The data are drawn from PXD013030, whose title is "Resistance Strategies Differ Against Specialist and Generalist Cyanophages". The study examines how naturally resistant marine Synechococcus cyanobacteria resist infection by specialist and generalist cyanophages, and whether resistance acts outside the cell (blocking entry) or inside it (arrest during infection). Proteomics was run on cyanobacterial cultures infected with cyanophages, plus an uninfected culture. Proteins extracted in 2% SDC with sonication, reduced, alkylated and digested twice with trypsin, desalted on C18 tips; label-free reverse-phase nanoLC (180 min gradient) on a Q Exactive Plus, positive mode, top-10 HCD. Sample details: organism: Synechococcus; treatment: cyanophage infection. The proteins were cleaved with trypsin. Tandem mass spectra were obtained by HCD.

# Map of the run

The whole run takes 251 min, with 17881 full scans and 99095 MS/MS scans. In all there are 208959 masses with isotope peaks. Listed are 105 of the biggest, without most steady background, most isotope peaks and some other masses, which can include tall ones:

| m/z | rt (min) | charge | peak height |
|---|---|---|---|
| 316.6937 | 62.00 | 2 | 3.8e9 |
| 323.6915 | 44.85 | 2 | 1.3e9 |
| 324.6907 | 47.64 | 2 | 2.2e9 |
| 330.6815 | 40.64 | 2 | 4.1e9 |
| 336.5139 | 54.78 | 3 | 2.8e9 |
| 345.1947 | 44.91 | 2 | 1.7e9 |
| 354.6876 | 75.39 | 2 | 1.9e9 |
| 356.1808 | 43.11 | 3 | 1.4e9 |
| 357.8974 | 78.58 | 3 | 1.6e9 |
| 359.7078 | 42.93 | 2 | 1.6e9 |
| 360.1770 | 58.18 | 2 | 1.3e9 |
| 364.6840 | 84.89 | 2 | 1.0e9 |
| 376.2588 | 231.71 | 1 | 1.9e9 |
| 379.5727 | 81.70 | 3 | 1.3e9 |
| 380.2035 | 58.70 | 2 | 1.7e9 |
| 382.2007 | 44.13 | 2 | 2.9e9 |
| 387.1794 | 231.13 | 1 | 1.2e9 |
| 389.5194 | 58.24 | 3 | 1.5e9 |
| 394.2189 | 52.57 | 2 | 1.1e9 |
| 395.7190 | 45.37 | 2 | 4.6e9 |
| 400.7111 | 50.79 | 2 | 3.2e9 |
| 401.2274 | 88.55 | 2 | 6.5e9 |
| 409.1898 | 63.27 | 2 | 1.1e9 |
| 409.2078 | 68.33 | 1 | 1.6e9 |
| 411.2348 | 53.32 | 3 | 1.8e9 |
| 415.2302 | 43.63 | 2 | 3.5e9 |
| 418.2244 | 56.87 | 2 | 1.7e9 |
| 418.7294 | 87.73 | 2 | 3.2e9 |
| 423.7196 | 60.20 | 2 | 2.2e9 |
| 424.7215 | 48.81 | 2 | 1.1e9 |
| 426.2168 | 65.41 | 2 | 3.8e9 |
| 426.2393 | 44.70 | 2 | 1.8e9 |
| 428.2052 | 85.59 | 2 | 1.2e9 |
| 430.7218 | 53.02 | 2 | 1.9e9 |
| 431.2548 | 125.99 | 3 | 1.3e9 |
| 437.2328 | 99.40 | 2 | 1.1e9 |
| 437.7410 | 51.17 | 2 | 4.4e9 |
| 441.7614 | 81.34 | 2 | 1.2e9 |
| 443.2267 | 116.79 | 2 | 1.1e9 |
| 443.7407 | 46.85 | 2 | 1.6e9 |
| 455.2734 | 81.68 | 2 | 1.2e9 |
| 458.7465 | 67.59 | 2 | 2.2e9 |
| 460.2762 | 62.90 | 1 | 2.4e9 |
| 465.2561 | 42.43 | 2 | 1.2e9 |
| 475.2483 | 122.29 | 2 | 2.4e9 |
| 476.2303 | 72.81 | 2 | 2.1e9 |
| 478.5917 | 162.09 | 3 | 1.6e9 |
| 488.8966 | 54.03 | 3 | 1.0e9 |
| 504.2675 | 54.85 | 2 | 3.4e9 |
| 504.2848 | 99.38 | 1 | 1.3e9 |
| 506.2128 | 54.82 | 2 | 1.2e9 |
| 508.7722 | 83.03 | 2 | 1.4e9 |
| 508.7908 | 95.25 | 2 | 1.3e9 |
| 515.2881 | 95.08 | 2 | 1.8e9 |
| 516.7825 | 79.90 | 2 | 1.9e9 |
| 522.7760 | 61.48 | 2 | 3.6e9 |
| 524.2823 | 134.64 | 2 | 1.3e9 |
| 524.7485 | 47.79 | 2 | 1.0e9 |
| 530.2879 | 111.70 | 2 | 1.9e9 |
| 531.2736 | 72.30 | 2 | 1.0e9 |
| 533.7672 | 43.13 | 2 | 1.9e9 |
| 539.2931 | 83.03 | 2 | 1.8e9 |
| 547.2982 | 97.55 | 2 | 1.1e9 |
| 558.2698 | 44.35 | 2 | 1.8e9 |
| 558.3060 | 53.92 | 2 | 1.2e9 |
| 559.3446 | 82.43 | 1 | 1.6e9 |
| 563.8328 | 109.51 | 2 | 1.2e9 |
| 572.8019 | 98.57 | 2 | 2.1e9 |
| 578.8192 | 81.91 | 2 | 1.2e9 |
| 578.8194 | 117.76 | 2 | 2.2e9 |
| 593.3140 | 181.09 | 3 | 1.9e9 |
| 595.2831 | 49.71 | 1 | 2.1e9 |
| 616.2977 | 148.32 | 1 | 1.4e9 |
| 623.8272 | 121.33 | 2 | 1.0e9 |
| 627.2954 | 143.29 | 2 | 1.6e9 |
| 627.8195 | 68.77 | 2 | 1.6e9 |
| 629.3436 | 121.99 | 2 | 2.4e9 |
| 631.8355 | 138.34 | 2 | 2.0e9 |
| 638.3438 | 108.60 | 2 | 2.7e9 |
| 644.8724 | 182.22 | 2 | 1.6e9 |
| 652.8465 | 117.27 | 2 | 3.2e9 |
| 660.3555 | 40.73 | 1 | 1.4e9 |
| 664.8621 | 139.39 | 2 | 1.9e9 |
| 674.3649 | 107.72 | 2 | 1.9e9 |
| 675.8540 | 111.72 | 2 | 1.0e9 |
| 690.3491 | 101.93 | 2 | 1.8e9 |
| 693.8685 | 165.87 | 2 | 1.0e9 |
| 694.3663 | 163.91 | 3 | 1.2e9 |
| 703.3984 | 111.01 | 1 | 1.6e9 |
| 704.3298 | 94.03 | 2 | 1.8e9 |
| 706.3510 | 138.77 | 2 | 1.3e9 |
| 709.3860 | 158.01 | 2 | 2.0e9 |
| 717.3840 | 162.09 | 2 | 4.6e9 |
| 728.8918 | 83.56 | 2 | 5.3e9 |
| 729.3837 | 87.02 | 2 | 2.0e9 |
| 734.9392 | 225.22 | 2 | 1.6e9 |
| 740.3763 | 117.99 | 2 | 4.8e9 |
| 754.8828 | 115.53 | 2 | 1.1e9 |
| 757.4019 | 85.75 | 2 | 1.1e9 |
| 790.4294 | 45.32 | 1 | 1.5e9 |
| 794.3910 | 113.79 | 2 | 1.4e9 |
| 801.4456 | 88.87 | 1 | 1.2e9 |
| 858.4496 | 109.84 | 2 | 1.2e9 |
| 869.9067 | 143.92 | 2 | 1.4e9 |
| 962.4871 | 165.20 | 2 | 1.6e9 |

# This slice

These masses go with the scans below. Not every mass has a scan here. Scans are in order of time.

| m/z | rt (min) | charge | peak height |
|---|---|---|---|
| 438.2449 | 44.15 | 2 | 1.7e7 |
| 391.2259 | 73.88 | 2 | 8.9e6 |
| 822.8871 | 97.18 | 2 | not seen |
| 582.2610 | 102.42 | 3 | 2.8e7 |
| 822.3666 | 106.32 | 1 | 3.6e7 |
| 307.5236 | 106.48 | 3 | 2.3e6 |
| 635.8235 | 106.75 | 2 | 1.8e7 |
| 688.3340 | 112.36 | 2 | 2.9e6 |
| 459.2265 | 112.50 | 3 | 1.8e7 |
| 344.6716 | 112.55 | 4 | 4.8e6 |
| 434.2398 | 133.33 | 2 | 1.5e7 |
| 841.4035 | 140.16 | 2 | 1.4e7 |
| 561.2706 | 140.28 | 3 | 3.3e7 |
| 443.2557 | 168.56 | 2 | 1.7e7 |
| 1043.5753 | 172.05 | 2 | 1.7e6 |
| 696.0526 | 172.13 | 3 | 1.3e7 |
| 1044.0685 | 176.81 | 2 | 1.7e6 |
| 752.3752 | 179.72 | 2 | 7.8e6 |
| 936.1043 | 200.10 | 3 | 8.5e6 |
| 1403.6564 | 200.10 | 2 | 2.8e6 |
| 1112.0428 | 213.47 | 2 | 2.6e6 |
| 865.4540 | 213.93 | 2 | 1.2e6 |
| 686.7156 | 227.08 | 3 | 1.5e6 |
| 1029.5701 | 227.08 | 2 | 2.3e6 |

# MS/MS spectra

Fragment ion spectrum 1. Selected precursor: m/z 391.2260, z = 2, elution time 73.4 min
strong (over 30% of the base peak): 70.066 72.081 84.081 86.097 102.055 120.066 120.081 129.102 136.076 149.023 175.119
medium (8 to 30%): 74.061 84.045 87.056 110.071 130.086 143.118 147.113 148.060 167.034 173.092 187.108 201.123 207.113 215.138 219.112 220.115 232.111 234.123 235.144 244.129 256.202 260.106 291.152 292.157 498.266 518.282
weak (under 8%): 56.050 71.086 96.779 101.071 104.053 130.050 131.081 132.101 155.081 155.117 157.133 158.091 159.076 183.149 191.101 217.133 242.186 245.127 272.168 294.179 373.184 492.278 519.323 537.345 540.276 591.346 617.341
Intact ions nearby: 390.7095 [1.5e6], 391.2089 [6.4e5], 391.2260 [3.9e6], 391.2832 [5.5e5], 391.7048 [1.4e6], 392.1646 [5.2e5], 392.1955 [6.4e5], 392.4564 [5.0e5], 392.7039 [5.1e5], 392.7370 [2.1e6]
Assignment: KLSYVAT, 0.25
Interpreted peaks:
| m/z | ion |
|---|---|
| 72.081 | imm V |
| 74.061 | imm T |
| 84.081 | imm K-NH3 |
| 86.097 | imm L/I |
| 102.055 | y1-H2O |
| 120.066 | y1 |
| 136.076 | imm Y |
| 173.092 | y2-H2O |
| 191.101 | y2 |
| 242.186 | b2 |
| 492.278 | b4 |
| 540.276 | y5 |
| 591.346 | b5 |

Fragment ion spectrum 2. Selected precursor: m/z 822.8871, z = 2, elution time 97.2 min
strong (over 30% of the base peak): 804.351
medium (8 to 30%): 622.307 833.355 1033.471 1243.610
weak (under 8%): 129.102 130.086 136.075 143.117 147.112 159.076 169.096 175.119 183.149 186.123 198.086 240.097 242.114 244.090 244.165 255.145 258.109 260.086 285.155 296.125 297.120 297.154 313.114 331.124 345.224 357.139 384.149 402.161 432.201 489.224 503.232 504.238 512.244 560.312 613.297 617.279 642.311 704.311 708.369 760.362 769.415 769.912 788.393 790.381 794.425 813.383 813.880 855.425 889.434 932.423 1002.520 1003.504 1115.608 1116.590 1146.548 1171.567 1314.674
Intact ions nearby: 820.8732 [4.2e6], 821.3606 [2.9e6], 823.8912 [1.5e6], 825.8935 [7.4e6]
Assignment: ASGDAPLTVESQGPC[+57.0215]R, 0.99
Interpreted peaks:
| m/z | ion |
|---|---|
| 159.076 | b2 |
| 175.119 | y1 |
| 198.086 | b3-H2O |
| 244.090 | int. GDA |
| 260.086 | int. SGD |
| 313.114 | b4-H2O |
| 331.124 | b4 |
| 384.149 | b5-H2O |
| 402.161 | b5 |
| 432.201 | y3 |
| 489.224 | y4 |
| 613.297 | y11-H2O(2+) |
| 617.279 | y5 |
| 622.307 | y11(2+) |
| 704.311 | y6 |
| 813.880 | p-H2O(2+) |
| 833.355 | y7 |
| 932.423 | y8 |
| 1033.471 | y9 |
| 1146.548 | y10 |
| 1243.610 | y11 |

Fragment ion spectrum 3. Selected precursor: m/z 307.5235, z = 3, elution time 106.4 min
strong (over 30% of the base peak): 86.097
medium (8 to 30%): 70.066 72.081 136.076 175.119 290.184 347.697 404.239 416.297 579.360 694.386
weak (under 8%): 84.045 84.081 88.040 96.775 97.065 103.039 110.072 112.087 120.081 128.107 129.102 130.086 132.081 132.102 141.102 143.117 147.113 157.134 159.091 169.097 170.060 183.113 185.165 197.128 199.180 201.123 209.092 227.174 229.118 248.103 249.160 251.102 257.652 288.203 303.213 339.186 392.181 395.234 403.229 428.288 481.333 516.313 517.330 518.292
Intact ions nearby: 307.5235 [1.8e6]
Assignment: LLDYLKR, 0.99
Interpreted peaks:
| m/z | ion |
|---|---|
| 84.081 | imm K-NH3 |
| 86.097 | imm L/I |
| 88.040 | imm D |
| 112.087 | imm R-NH3 |
| 136.076 | imm Y |
| 175.119 | y1 |
| 199.180 | a2 |
| 201.123 | int. LD-CO |
| 227.174 | b2 |
| 229.118 | int. LD |
| 290.184 | y4(2+) |
| 303.213 | y2 |
| 339.186 | y5-NH3(2+) |
| 347.697 | y5(2+) |
| 392.181 | int. LDY |
| 395.234 | y6-H2O(2+) |
| 404.239 | y6(2+) |
| 416.297 | y3 |
| 579.360 | y4 |
| 694.386 | y5 |

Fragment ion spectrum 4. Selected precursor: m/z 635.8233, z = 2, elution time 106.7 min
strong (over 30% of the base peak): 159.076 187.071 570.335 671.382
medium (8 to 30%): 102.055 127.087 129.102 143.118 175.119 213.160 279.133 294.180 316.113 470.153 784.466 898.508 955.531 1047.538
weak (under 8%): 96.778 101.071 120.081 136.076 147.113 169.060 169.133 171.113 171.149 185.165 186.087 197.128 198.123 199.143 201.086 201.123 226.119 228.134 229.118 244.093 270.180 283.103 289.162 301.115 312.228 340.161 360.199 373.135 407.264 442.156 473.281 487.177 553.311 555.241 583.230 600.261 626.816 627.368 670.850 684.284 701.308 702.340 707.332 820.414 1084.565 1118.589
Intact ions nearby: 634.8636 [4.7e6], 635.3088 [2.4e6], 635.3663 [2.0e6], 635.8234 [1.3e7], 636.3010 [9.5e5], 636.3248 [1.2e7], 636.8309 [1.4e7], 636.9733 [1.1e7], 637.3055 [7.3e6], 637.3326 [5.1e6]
Assignment: DAEGNLTPLANR, 0.99
Interpreted peaks:
| m/z | ion |
|---|---|
| 102.055 | imm E |
| 159.076 | a2 |
| 169.060 | b2-H2O |
| 175.119 | y1 |
| 186.087 | int. AN |
| 187.071 | b2 |
| 201.086 | int. AE |
| 228.134 | int. NL |
| 283.103 | int. EGN-H2O |
| 289.162 | y2 |
| 301.115 | int. EGN |
| 316.113 | b3 |
| 360.199 | y3 |
| 373.135 | b4 |
| 470.153 | b5-NH3 |
| 473.281 | y4 |
| 487.177 | b5 |
| 553.311 | y5-NH3 |
| 570.335 | y5 |
| 583.230 | b6-NH3 |
| 600.261 | b6 |
| 626.816 | p-H2O(2+) |
| 671.382 | y6 |
| 684.284 | b7-NH3 |
| 701.308 | b7 |
| 784.466 | y7 |
| 898.508 | y8 |
| 955.531 | y9 |
| 1084.565 | y10 |

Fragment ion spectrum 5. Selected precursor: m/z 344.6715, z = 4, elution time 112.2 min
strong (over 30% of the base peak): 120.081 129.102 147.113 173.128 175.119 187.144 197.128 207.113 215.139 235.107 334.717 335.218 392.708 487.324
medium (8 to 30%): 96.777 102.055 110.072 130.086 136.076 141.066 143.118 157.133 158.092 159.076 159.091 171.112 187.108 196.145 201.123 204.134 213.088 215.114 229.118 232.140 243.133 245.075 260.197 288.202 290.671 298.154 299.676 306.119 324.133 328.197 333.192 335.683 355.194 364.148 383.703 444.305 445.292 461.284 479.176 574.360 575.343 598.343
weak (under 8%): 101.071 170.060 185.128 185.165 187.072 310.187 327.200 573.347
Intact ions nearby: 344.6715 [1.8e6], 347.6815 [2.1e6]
Assignment: SFEDLGEHWKK, 0.99
Interpreted peaks:
| m/z | ion |
|---|---|
| 102.055 | imm E |
| 110.072 | imm H |
| 120.081 | imm F |
| 129.102 | y1-H2O |
| 130.086 | y1-NH3 |
| 147.113 | y1 |
| 159.091 | imm W |
| 207.113 | a2 |
| 235.107 | b2 |
| 243.133 | y5(3+) |
| 299.676 | y4(2+) |
| 355.194 | y5-H2O(2+) |
| 364.148 | b3 |
| 383.703 | y6-H2O(2+) |
| 392.708 | y6(2+) |
| 461.284 | y3 |
| 479.176 | b4 |
| 598.343 | y4 |

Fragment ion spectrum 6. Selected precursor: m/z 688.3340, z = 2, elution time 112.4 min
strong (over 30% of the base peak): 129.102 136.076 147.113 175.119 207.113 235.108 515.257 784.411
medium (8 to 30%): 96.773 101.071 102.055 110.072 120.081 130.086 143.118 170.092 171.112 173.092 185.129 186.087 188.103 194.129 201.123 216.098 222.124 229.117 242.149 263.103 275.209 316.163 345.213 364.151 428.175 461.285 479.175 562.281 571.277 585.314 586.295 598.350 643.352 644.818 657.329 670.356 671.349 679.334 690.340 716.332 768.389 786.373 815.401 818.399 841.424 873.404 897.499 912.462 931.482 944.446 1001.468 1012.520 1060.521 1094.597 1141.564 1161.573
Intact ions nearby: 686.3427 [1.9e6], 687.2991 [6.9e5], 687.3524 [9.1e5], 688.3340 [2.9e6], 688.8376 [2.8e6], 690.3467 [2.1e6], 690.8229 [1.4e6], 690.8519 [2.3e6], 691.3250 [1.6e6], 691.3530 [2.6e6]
Same neutral mass as scan 5, in a different charge state and at about the same time. Shared peaks include scan 5's b2, b3, b4, y1, y3 and y4.
Assignment: SFEDLGEHWKK, 0.99
Interpreted peaks:
| m/z | ion |
|---|---|
| 102.055 | imm E |
| 110.072 | imm H |
| 120.081 | imm F |
| 129.102 | y1-H2O |
| 130.086 | y1-NH3 |
| 147.113 | y1 |
| 207.113 | a2 |
| 235.108 | b2 |
| 275.209 | y2 |
| 364.151 | b3 |
| 461.285 | y3 |
| 479.175 | b4 |
| 562.281 | y9-H2O(2+) |
| 571.277 | y9(2+) |
| 598.350 | y4 |
| 644.818 | y10(2+) |
| 679.334 | p-H2O(2+) |
| 784.411 | y6 |
| 897.499 | y7 |
| 1012.520 | y8 |
| 1141.564 | y9 |

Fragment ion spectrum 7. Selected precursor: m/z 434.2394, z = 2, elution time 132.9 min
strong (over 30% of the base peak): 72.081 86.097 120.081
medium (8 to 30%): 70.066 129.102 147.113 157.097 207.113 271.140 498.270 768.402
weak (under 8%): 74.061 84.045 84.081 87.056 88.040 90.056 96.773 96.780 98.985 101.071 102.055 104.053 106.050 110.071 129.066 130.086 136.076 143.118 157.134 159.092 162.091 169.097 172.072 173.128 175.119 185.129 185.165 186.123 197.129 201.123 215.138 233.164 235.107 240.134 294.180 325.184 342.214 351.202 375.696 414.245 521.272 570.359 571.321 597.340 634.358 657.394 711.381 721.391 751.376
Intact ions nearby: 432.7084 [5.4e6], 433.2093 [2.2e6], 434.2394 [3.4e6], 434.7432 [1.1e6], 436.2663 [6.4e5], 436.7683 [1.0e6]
Assignment: VGNVFGFK, 0.99
Interpreted peaks:
| m/z | ion |
|---|---|
| 72.081 | imm V |
| 84.081 | imm K-NH3 |
| 87.056 | imm N |
| 120.081 | imm F |
| 129.102 | a2 |
| 130.086 | y1-NH3 |
| 147.113 | y1 |
| 157.097 | b2 |
| 172.072 | int. GN |
| 271.140 | b3 |
| 294.180 | y2 |
| 351.202 | y3 |
| 498.270 | y4 |
| 597.340 | y5 |
| 711.381 | y6 |
| 751.376 | y7-NH3 |
| 768.402 | y7 |

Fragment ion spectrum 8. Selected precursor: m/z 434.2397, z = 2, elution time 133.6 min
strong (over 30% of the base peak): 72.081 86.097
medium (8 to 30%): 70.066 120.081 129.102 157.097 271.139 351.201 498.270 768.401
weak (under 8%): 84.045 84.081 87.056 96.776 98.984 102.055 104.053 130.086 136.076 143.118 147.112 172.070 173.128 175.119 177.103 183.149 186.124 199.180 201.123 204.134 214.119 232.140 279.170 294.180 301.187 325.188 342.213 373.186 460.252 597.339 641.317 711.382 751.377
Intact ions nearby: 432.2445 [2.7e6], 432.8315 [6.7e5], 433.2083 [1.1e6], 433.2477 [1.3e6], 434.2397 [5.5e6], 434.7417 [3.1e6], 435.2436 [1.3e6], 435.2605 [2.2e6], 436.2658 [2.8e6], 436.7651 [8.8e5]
Same precursor as scan 7. Shared peaks include scan 7's b3, y1, y2, y3, y4, y5, y6 and y7.
Assignment: VGNVFGFK, 0.99
Interpreted peaks:
| m/z | ion |
|---|---|
| 72.081 | imm V |
| 84.081 | imm K-NH3 |
| 87.056 | imm N |
| 120.081 | imm F |
| 129.102 | a2 |
| 130.086 | y1-NH3 |
| 147.112 | y1 |
| 157.097 | b2 |
| 172.070 | int. GN |
| 186.124 | int. NV-CO |
| 214.119 | int. NV |
| 271.139 | b3 |
| 294.180 | y2 |
| 351.201 | y3 |
| 498.270 | y4 |
| 597.339 | y5 |
| 711.382 | y6 |
| 751.377 | y7-NH3 |
| 768.401 | y7 |

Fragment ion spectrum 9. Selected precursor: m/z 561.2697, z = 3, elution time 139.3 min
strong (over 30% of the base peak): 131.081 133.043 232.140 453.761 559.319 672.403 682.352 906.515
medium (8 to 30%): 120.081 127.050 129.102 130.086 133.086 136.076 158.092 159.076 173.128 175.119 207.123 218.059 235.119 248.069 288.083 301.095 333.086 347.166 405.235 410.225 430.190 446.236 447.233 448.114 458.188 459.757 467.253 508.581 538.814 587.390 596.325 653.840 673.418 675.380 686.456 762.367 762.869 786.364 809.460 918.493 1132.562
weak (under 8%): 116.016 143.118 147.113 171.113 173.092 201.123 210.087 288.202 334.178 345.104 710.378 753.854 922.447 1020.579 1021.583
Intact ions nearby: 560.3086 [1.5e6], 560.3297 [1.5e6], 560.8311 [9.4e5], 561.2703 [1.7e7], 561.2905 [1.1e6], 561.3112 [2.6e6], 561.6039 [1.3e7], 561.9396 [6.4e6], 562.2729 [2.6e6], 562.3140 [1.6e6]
Assignment: ASC[+57.0215]GDDGLPHLIVDGR, 0.99
Interpreted peaks:
| m/z | ion |
|---|---|
| 131.081 | a2 |
| 133.043 | imm C(cam) |
| 143.118 | int. GL-CO |
| 158.092 | y1-NH3 |
| 159.076 | b2 |
| 171.113 | int. GL |
| 175.119 | y1 |
| 207.123 | int. PH-CO |
| 218.059 | int. C[+57.0215]G |
| 232.140 | y2 |
| 235.119 | int. PH |
| 248.069 | int. SC[+57.0215] |
| 288.083 | int. GDD |
| 301.095 | b3-H2O |
| 333.086 | int. C[+57.0215]GD |
| 345.104 | int. GDDG |
| 347.166 | y3 |
| 405.235 | y7(2+) |
| 446.236 | y4 |
| 448.114 | int. C[+57.0215]GDD |
| 453.761 | y8(2+) |
| 508.581 | y14(3+) |
| 538.814 | y10(2+) |
| 559.319 | y5 |
| 596.325 | y11(2+) |
| 653.840 | y12(2+) |
| 672.403 | y6 |
| 675.380 | int. PHLIVD |
| 682.352 | y13(2+) |
| 753.854 | y14-NH3(2+) |
| 762.367 | y14(2+) |
| 762.869 | y14(2+) 13C |
| 809.460 | y7 |
| 906.515 | y8 |

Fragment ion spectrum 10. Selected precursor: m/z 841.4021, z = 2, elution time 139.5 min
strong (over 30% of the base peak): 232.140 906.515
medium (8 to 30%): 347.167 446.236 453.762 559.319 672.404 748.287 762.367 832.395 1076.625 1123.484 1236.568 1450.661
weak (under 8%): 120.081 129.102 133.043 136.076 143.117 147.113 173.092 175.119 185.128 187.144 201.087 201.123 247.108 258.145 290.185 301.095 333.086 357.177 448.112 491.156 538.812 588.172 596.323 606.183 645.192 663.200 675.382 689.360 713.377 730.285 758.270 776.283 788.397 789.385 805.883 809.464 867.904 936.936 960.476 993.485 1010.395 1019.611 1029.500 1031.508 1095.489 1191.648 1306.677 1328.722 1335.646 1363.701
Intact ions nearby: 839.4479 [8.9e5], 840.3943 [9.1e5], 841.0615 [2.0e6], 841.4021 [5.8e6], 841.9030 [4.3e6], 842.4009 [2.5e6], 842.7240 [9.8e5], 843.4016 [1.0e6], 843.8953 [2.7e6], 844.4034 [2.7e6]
Same neutral mass as scan 9, at another charge and at about the same time. Shared peaks include that scan's y5, y6, y7, y8, y8(2+), y10(2+), y11(2+) and y14(2+).
Assignment: ASC[+57.0215]GDDGLPHLIVDGR, 0.99
Interpreted peaks:
| m/z | ion |
|---|---|
| 133.043 | imm C(cam) |
| 175.119 | y1 |
| 232.140 | y2 |
| 301.095 | b3-H2O |
| 333.086 | int. C[+57.0215]GD |
| 347.167 | y3 |
| 446.236 | y4 |
| 448.112 | int. C[+57.0215]GDD |
| 453.762 | y8(2+) |
| 491.156 | b5 |
| 538.812 | y10(2+) |
| 559.319 | y5 |
| 588.172 | b6-H2O |
| 596.323 | y11(2+) |
| 606.183 | b6 |
| 645.192 | b7-H2O |
| 663.200 | b7 |
| 672.404 | y6 |
| 675.382 | int. PHLIVD |
| 758.270 | b8-H2O |
| 762.367 | y14(2+) |
| 776.283 | b8 |
| 805.883 | y15(2+) |
| 809.464 | y7 |
| 832.395 | p-H2O(2+) |
| 906.515 | y8 |
| 1010.395 | b10 |
| 1019.611 | y9 |
| 1076.625 | y10 |
| 1095.489 | a11 |
| 1123.484 | b11 |
| 1191.648 | y11 |
| 1236.568 | b12 |
| 1306.677 | y12 |
| 1335.646 | b13 |
| 1363.701 | y13 |
| 1450.661 | b14 |

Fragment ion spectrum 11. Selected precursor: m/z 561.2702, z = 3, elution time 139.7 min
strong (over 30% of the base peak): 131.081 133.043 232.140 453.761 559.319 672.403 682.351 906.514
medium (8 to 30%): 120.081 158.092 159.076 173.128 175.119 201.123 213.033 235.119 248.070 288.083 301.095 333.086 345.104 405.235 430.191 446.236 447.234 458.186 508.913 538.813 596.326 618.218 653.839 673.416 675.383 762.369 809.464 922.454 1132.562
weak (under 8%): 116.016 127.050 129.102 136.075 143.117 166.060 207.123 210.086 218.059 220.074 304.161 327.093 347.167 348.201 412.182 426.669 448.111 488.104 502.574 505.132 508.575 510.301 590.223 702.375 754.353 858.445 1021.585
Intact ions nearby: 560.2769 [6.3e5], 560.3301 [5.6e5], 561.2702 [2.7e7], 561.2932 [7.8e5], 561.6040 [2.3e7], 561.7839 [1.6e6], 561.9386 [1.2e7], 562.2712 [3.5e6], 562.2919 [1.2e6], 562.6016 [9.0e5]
Same neutral mass as scan 10, at another charge and at about the same time. Shared peaks include that scan's y5, y6, y7, y8, y8(2+), y10(2+), y11(2+) and y14(2+).
Assignment: ASC[+57.0215]GDDGLPHLIVDGR, 0.99
Interpreted peaks:
| m/z | ion |
|---|---|
| 131.081 | a2 |
| 133.043 | imm C(cam) |
| 158.092 | y1-NH3 |
| 159.076 | b2 |
| 175.119 | y1 |
| 207.123 | int. PH-CO |
| 218.059 | int. C[+57.0215]G |
| 220.074 | int. SC[+57.0215]-CO |
| 232.140 | y2 |
| 235.119 | int. PH |
| 248.070 | int. SC[+57.0215] |
| 288.083 | int. GDD |
| 301.095 | b3-H2O |
| 333.086 | int. C[+57.0215]GD |
| 345.104 | int. GDDG |
| 347.167 | y3 |
| 348.201 | int. LPH |
| 405.235 | y7(2+) |
| 446.236 | y4 |
| 448.111 | int. C[+57.0215]GDD |
| 453.761 | y8(2+) |
| 510.301 | y9(2+) |
| 538.813 | y10(2+) |
| 559.319 | y5 |
| 596.326 | y11(2+) |
| 653.839 | y12(2+) |
| 672.403 | y6 |
| 675.383 | int. PHLIVD |
| 682.351 | y13(2+) |
| 762.369 | y14(2+) |
| 809.464 | y7 |
| 906.514 | y8 |

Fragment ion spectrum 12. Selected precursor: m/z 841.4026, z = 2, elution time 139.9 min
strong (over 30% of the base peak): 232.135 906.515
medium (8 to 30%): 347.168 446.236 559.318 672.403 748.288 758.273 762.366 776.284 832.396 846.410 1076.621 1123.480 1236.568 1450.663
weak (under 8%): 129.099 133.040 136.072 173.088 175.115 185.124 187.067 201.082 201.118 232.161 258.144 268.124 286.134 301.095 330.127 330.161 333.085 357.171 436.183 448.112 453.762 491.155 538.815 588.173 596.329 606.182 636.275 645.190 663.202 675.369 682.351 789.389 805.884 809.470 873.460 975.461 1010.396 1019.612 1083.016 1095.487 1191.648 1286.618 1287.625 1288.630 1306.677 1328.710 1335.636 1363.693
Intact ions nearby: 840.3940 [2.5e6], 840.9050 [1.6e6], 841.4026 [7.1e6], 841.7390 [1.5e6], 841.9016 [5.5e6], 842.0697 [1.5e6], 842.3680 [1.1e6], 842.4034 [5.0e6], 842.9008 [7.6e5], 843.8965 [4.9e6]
The same precursor as scan 10 and at about the same time. Shared peaks include that scan's y10, y10(2+), y11, y11(2+), y12, y13, y14(2+) and y15(2+).
Assignment: ASC[+57.0215]GDDGLPHLIVDGR, 0.99
Interpreted peaks:
| m/z | ion |
|---|---|
| 301.095 | b3-H2O |
| 333.085 | int. C[+57.0215]GD |
| 347.168 | y3 |
| 446.236 | y4 |
| 448.112 | int. C[+57.0215]GDD |
| 453.762 | y8(2+) |
| 491.155 | b5 |
| 538.815 | y10(2+) |
| 559.318 | y5 |
| 588.173 | b6-H2O |
| 596.329 | y11(2+) |
| 606.182 | b6 |
| 645.190 | b7-H2O |
| 663.202 | b7 |
| 672.403 | y6 |
| 682.351 | y13(2+) |
| 748.288 | a8 |
| 758.273 | b8-H2O |
| 762.366 | y14(2+) |
| 776.284 | b8 |
| 805.884 | y15(2+) |
| 809.470 | y7 |
| 832.396 | p-H2O(2+) |
| 906.515 | y8 |
| 1010.396 | b10 |
| 1076.621 | y10 |
| 1095.487 | a11 |
| 1123.480 | b11 |
| 1191.648 | y11 |
| 1236.568 | b12 |
| 1306.677 | y12 |
| 1335.636 | b13 |
| 1363.693 | y13 |
| 1450.663 | b14 |

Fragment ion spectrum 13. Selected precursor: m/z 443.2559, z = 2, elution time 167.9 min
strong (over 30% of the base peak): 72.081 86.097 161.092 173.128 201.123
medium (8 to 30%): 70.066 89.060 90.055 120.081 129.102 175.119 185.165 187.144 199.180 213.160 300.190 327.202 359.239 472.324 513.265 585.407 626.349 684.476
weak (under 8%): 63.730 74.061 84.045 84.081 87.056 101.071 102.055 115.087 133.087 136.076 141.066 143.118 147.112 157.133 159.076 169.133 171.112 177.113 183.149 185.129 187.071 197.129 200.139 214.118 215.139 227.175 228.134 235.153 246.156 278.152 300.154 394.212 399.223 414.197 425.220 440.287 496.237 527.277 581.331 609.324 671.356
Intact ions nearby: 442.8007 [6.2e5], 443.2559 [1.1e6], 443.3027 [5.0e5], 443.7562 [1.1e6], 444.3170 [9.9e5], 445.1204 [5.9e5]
Assignment: ADLVNLVAA, 0.99
Interpreted peaks:
| m/z | ion |
|---|---|
| 72.081 | imm V |
| 86.097 | imm L/I |
| 87.056 | imm N |
| 90.055 | y1 |
| 159.076 | a2 |
| 161.092 | y2 |
| 187.071 | b2 |
| 300.154 | b3 |
| 327.202 | int. LVN |
| 399.223 | b4 |
| 440.287 | int. LVNL |
| 496.237 | b5-NH3 |
| 513.265 | b5 |
| 609.324 | b6-NH3 |
| 626.349 | b6 |

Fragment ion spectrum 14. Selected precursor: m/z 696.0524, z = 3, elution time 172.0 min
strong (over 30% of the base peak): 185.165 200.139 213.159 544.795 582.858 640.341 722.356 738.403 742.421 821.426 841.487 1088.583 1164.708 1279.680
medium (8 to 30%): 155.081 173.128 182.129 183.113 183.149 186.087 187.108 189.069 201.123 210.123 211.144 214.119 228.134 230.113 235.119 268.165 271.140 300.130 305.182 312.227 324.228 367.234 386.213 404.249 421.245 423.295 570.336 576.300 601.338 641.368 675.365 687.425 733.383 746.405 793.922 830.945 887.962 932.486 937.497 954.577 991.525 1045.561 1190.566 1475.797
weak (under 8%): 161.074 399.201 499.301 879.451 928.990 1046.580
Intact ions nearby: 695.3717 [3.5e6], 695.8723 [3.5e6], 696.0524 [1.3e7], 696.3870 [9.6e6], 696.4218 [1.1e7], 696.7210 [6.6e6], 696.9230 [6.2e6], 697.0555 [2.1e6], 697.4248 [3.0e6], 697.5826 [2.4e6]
Assignment: VLVNGQPVPHLWAVGDVTGK, 0.99
Interpreted peaks:
| m/z | ion |
|---|---|
| 185.165 | a2 |
| 187.108 | y2-NH3 |
| 213.159 | b2 |
| 271.140 | int. VNG |
| 300.130 | int. NGQ |
| 305.182 | y3 |
| 312.227 | b3 |
| 399.201 | int. VNGQ |
| 404.249 | y4 |
| 576.300 | y6 |
| 640.341 | y12(2+) |
| 675.365 | y7 |
| 738.403 | y14(2+) |
| 746.405 | y8 |
| 793.922 | y15-NH3(2+) |
| 830.945 | y16(2+) |
| 879.451 | y17-NH3(2+) |
| 887.962 | y17(2+) |
| 928.990 | y18-NH3(2+) |
| 932.486 | y9 |
| 937.497 | y18(2+) |
| 1045.561 | y10 |
| 1279.680 | y12 |
| 1475.797 | y14 |
Another precursor seems to contribute: QVPLLVTAALPNR (2+, m/z 696.42): b2 228.134, y3 386.213, y4 499.301, y5 570.336, y6 641.368, y7 742.421, y8 841.487, y9 954.577, y11 1164.708

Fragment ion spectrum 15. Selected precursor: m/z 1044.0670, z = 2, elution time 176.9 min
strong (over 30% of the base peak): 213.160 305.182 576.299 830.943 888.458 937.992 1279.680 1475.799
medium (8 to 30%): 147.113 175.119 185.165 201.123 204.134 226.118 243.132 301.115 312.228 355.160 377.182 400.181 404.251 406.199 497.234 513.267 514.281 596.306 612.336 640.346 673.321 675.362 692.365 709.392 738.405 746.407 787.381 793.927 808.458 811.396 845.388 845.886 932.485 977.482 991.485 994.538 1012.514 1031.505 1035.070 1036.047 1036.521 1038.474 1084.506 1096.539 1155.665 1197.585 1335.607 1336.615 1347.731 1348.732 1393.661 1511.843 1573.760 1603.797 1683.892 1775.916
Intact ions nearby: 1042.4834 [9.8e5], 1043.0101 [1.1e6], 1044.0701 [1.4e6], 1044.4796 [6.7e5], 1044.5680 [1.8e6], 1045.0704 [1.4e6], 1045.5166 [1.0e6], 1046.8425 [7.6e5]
Compared with scan 14, the neutral mass is about 0.98 Da heavier. Recurring here: that scan's y7, y8, y9, y12, y12(2+), y14, y14(2+) and y16(2+). Shifted by that mass, divided by the ion's charge: that scan's y17(2+) to 888.458, y18(2+) to 937.992.
Assignment: VLVN[+0.9840]GQPVPHLWAVGDVTGK, 0.99
Interpreted peaks:
| m/z | ion |
|---|---|
| 147.113 | y1 |
| 185.165 | a2 |
| 201.123 | int. VT |
| 204.134 | y2 |
| 213.160 | b2 |
| 226.118 | int. QP |
| 301.115 | int. N[+0.9840]GQ |
| 305.182 | y3 |
| 312.228 | b3 |
| 400.181 | int. VN[+0.9840]GQ |
| 404.251 | y4 |
| 513.267 | b10-NH3(2+) |
| 514.281 | y10-H2O(2+) |
| 576.299 | y6 |
| 612.336 | b6 |
| 640.346 | y12(2+) |
| 675.362 | y7 |
| 692.365 | b7-NH3 |
| 709.392 | b7 |
| 738.405 | y14(2+) |
| 746.407 | y8 |
| 793.927 | y15-NH3(2+) |
| 808.458 | b8 |
| 830.943 | y16(2+) |
| 888.458 | y17(2+) |
| 932.485 | y9 |
| 937.992 | y18(2+) |
| 994.538 | y19(2+) |
| 1035.070 | p-H2O(2+) |
| 1155.665 | b11 |
| 1279.680 | y12 |
| 1475.799 | y14 |
| 1511.843 | b14 |
| 1683.892 | b16 |
| 1775.916 | y17 |

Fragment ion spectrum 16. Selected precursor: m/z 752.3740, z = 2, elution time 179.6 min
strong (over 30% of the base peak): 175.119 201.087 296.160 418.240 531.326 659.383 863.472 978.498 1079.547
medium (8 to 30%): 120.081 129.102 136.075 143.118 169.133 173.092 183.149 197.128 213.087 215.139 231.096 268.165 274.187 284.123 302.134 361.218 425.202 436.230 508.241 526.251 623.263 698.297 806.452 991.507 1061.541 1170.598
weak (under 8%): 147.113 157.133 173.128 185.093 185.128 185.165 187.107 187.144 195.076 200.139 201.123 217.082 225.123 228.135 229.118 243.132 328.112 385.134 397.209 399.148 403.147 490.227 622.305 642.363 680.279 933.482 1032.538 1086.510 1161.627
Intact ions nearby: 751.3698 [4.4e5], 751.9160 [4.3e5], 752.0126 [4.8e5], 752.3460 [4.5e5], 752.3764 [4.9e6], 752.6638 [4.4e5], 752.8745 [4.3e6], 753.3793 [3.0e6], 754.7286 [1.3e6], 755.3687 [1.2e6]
Assignment: [-17.0265]-QLAETDGFQLGSVR, 0.99
Interpreted peaks:
| m/z | ion |
|---|---|
| 120.081 | imm F |
| 157.133 | int. LA-CO |
| 173.092 | int. AE-CO |
| 175.119 | y1 |
| 185.128 | int. LA |
| 187.107 | int. SV |
| 197.128 | a2 |
| 201.087 | int. AE |
| 213.087 | int. ET-H2O |
| 217.082 | int. TD |
| 225.123 | b2 |
| 231.096 | int. ET |
| 268.165 | a3 |
| 274.187 | y2 |
| 284.123 | int. AET-H2O |
| 296.160 | b3 |
| 302.134 | int. AET |
| 361.218 | y3 |
| 397.209 | a4 |
| 403.147 | int. ETDG |
| 418.240 | y4 |
| 425.202 | b4 |
| 508.241 | b5-H2O |
| 526.251 | b5 |
| 531.326 | y5 |
| 623.263 | b6-H2O |
| 659.383 | y6 |
| 698.297 | b7 |
| 806.452 | y7 |
| 863.472 | y8 |
| 978.498 | y9 |
| 1061.541 | y10-H2O |
| 1079.547 | y10 |
| 1086.510 | b10 |

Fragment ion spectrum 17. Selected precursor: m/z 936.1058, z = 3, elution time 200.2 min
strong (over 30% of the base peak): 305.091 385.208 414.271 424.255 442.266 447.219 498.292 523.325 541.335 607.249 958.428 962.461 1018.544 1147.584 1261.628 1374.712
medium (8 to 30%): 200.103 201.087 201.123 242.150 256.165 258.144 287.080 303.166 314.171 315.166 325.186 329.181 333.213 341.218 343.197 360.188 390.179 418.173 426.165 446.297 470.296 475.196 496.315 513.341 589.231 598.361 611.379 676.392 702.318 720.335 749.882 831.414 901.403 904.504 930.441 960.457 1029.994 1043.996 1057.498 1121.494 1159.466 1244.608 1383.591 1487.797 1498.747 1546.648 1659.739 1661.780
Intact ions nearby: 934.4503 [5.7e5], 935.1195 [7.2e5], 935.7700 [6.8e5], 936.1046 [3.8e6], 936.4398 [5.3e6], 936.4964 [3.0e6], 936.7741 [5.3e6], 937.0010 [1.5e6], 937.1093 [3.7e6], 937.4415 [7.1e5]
Assignment: VTAGLVGPDAGKEM[+15.9949]GVYFDYIC[+57.0215]SGLGN, 0.95
Interpreted peaks:
| m/z | ion |
|---|---|
| 201.123 | b2 |
| 242.150 | int. AGL |
| 258.144 | int. SGL |
| 287.080 | int. C[+57.0215]SG-H2O |
| 303.166 | y3 |
| 305.091 | int. C[+57.0215]SG |
| 315.166 | int. GKE |
| 329.181 | b4 |
| 341.218 | int. AGLV |
| 343.197 | int. TAGL |
| 360.188 | y4 |
| 414.271 | a5 |
| 418.173 | int. IC[+57.0215]SG |
| 424.255 | b5-H2O |
| 426.165 | int. YFD |
| 442.266 | b5 |
| 447.219 | y5 |
| 513.341 | a6 |
| 523.325 | b6-H2O |
| 541.335 | b6 |
| 589.231 | int. YFDY |
| 598.361 | b7 |
| 607.249 | y6 |
| 702.318 | y7-H2O |
| 720.335 | y7 |
| 749.882 | b16(2+) |
| 831.414 | b17(2+) |
| 962.461 | b19(2+) |
| 1043.996 | b20(2+) |
| 1498.747 | b16 |

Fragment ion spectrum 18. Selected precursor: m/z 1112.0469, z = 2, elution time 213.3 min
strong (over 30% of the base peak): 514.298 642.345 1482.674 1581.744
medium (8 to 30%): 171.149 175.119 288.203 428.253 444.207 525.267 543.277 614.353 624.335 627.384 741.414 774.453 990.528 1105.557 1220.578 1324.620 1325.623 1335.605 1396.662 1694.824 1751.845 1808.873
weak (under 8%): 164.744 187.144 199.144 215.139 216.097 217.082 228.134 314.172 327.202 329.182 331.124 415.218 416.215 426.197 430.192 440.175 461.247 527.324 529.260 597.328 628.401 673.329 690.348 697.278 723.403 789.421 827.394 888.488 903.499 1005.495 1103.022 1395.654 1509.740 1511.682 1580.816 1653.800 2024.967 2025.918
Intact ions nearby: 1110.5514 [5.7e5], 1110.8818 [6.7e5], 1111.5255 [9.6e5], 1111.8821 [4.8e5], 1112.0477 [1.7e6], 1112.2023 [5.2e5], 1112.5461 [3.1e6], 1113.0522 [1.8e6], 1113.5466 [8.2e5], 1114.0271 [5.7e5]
Assignment: VVDTGGLVFDDDSEFLPEIR, 0.99
Interpreted peaks:
| m/z | ion |
|---|---|
| 171.149 | a2 |
| 175.119 | y1 |
| 199.144 | b2 |
| 216.097 | int. TGG |
| 217.082 | int. DT |
| 228.134 | int. GGL |
| 288.203 | y2 |
| 314.172 | b3 |
| 327.202 | int. GGLV |
| 329.182 | int. TGGL |
| 331.124 | int. DTGG |
| 415.218 | b4 |
| 514.298 | y4 |
| 529.260 | b6 |
| 614.353 | a7 |
| 624.335 | b7-H2O |
| 627.384 | y5 |
| 642.345 | b7 |
| 723.403 | b8-H2O |
| 741.414 | b8 |
| 774.453 | y6 |
| 888.488 | b9 |
| 903.499 | y7 |
| 990.528 | y8 |
| 1105.557 | y9 |
| 1220.578 | y10 |
| 1335.605 | y11 |
| 1482.674 | y12 |
| 1581.744 | y13 |
| 1694.824 | y14 |
| 1751.845 | y15 |
| 1808.873 | y16 |
| 2024.967 | y18 |

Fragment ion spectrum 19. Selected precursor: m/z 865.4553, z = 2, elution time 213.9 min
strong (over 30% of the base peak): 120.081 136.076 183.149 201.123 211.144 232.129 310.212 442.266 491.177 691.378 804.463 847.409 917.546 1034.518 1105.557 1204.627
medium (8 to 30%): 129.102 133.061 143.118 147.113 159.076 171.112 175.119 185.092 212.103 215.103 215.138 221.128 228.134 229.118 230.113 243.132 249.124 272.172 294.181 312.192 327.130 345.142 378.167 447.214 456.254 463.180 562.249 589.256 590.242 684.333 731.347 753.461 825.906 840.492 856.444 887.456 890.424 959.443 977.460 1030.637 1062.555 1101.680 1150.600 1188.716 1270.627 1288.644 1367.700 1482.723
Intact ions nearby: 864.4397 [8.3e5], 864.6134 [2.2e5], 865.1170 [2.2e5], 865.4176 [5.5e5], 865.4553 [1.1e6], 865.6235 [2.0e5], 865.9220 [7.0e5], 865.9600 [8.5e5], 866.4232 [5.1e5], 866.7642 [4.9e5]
Assignment: VADGLTDAFSPLTPIVN, 0.90
Interpreted peaks:
| m/z | ion |
|---|---|
| 120.081 | imm F |
| 133.061 | y1 |
| 143.118 | a2 |
| 171.112 | b2 |
| 215.103 | y2-NH3 |
| 232.129 | y2 |
| 294.181 | int. PLT-H2O |
| 310.212 | int. PIV |
| 312.192 | int. PLT |
| 442.266 | y4 |
| 456.254 | b5 |
| 753.461 | y7 |
| 840.492 | y8 |
| 856.444 | p-H2O(2+) |
| 890.424 | b9 |
| 959.443 | b10-H2O |
| 977.460 | b10 |
| 1270.627 | b13-H2O |
| 1288.644 | b13 |
| 1367.700 | b14-H2O |

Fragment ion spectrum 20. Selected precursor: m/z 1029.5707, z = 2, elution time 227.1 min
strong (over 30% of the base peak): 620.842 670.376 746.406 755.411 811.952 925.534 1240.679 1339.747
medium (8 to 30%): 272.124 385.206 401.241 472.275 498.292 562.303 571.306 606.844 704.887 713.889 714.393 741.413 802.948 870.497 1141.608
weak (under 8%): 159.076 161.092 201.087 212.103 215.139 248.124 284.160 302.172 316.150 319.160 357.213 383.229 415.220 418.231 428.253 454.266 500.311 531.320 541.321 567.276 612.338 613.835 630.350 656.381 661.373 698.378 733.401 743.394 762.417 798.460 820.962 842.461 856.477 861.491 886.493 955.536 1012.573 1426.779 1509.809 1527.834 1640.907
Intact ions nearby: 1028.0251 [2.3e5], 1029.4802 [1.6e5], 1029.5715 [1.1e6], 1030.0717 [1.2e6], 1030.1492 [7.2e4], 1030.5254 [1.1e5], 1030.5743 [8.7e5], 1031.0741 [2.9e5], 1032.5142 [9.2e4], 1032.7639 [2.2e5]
Assignment: AEAILKDAISEVVSTLVASAA, 0.99
Interpreted peaks:
| m/z | ion |
|---|---|
| 159.076 | int. AS |
| 161.092 | y2 |
| 201.087 | b2 |
| 215.139 | int. TL |
| 248.124 | y3 |
| 272.124 | b3 |
| 284.160 | int. STL-H2O |
| 302.172 | int. STL |
| 316.150 | int. SEV |
| 319.160 | y4 |
| 357.213 | a4 |
| 385.206 | b4 |
| 401.241 | int. VSTL |
| 415.220 | int. SEVV |
| 418.231 | y5 |
| 428.253 | int. LKDA |
| 498.292 | b5 |
| 562.303 | b11-H2O(2+) |
| 571.306 | b11(2+) |
| 620.842 | b12(2+) |
| 661.373 | b13-H2O(2+) |
| 670.376 | b13(2+) |
| 704.887 | b14-H2O(2+) |
| 713.889 | b14(2+) |
| 714.393 | b14(2+) 13C |
| 741.413 | b7 |
| 755.411 | b15-H2O(2+) |
| 811.952 | b16-H2O(2+) |
| 820.962 | b16(2+) |
| 861.491 | b17-H2O(2+) |
| 870.497 | b17(2+) |
| 925.534 | b9 |
| 1012.573 | b10 |
| 1141.608 | b11 |
| 1240.679 | b12 |
| 1339.747 | b13 |
| 1426.779 | b14 |
| 1509.809 | b15-H2O |
| 1527.834 | b15 |
| 1640.907 | b16 |

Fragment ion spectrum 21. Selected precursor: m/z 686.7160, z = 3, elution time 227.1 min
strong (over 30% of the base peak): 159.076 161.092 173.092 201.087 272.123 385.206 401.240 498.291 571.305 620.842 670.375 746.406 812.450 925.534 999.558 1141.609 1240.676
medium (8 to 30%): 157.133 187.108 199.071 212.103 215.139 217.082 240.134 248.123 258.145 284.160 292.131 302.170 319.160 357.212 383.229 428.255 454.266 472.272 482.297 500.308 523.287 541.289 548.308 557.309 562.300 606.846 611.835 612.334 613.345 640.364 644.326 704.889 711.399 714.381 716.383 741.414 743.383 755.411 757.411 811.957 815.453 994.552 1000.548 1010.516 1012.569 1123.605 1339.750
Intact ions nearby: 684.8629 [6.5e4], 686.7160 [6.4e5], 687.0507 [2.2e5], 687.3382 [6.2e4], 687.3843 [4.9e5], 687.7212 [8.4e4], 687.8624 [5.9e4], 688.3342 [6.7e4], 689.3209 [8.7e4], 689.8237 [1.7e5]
Same neutral mass as scan 20, at another charge and at about the same time. Recurring here: scan 20's b11(2+), b12, b12(2+), b13, b13(2+), y2, y3 and y4.
Assignment: AEAILKDAISEVVSTLVASAA, 0.99
Interpreted peaks:
| m/z | ion |
|---|---|
| 159.076 | int. AS |
| 161.092 | y2 |
| 173.092 | a2 |
| 187.108 | int. VS |
| 199.071 | int. SE-H2O |
| 201.087 | b2 |
| 215.139 | int. TL |
| 217.082 | int. SE |
| 240.134 | int. VAS-H2O |
| 248.123 | y3 |
| 258.145 | int. VAS |
| 272.123 | b3 |
| 284.160 | int. STL-H2O |
| 302.170 | int. STL |
| 319.160 | y4 |
| 357.212 | a4 |
| 385.206 | b4 |
| 401.240 | int. VSTL |
| 454.266 | b9-H2O(2+) |
| 498.291 | b5 |
| 562.300 | b11-H2O(2+) |
| 571.305 | b11(2+) |
| 611.835 | b12-H2O(2+) |
| 612.334 | b12-NH3(2+) |
| 620.842 | b12(2+) |
| 670.375 | b13(2+) |
| 704.889 | b14-H2O(2+) |
| 741.414 | b7 |
| 755.411 | b15-H2O(2+) |
| 811.957 | b16-H2O(2+) |
| 812.450 | b8 |
| 925.534 | b9 |
| 994.552 | b10-H2O |
| 1012.569 | b10 |
| 1123.605 | b11-H2O |
| 1141.609 | b11 |
| 1240.676 | b12 |
| 1339.750 | b13 |

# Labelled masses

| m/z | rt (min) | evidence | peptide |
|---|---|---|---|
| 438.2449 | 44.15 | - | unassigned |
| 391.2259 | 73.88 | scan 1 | KLSYVAT (only a guess) |
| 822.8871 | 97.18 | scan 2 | ASGDAPLTVESQGPC[+57.0215]R |
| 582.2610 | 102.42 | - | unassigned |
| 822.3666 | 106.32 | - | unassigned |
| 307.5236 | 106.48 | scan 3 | LLDYLKR |
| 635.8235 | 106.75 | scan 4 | DAEGNLTPLANR |
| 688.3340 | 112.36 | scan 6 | SFEDLGEHWKK |
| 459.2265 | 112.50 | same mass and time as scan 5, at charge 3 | SFEDLGEHWKK |
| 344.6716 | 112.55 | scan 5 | SFEDLGEHWKK |
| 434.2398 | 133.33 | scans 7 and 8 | VGNVFGFK |
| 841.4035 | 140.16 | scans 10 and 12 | ASC[+57.0215]GDDGLPHLIVDGR |
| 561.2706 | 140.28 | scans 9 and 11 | ASC[+57.0215]GDDGLPHLIVDGR |
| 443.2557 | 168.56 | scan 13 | ADLVNLVAA |
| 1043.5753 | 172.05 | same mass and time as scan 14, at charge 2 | VLVNGQPVPHLWAVGDVTGK |
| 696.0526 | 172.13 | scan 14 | VLVNGQPVPHLWAVGDVTGK |
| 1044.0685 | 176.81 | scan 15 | VLVN[+0.9840]GQPVPHLWAVGDVTGK |
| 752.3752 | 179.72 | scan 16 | [-17.0265]-QLAETDGFQLGSVR |
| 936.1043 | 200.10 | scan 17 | VTAGLVGPDAGKEM[+15.9949]GVYFDYIC[+57.0215]SGLGN |
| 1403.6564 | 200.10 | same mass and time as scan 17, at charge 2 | VTAGLVGPDAGKEM[+15.9949]GVYFDYIC[+57.0215]SGLGN |
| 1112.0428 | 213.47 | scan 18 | VVDTGGLVFDDDSEFLPEIR |
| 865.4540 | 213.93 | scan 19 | VADGLTDAFSPLTPIVN |
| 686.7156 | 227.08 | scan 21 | AEAILKDAISEVVSTLVASAA |
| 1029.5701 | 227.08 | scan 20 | AEAILKDAISEVVSTLVASAA |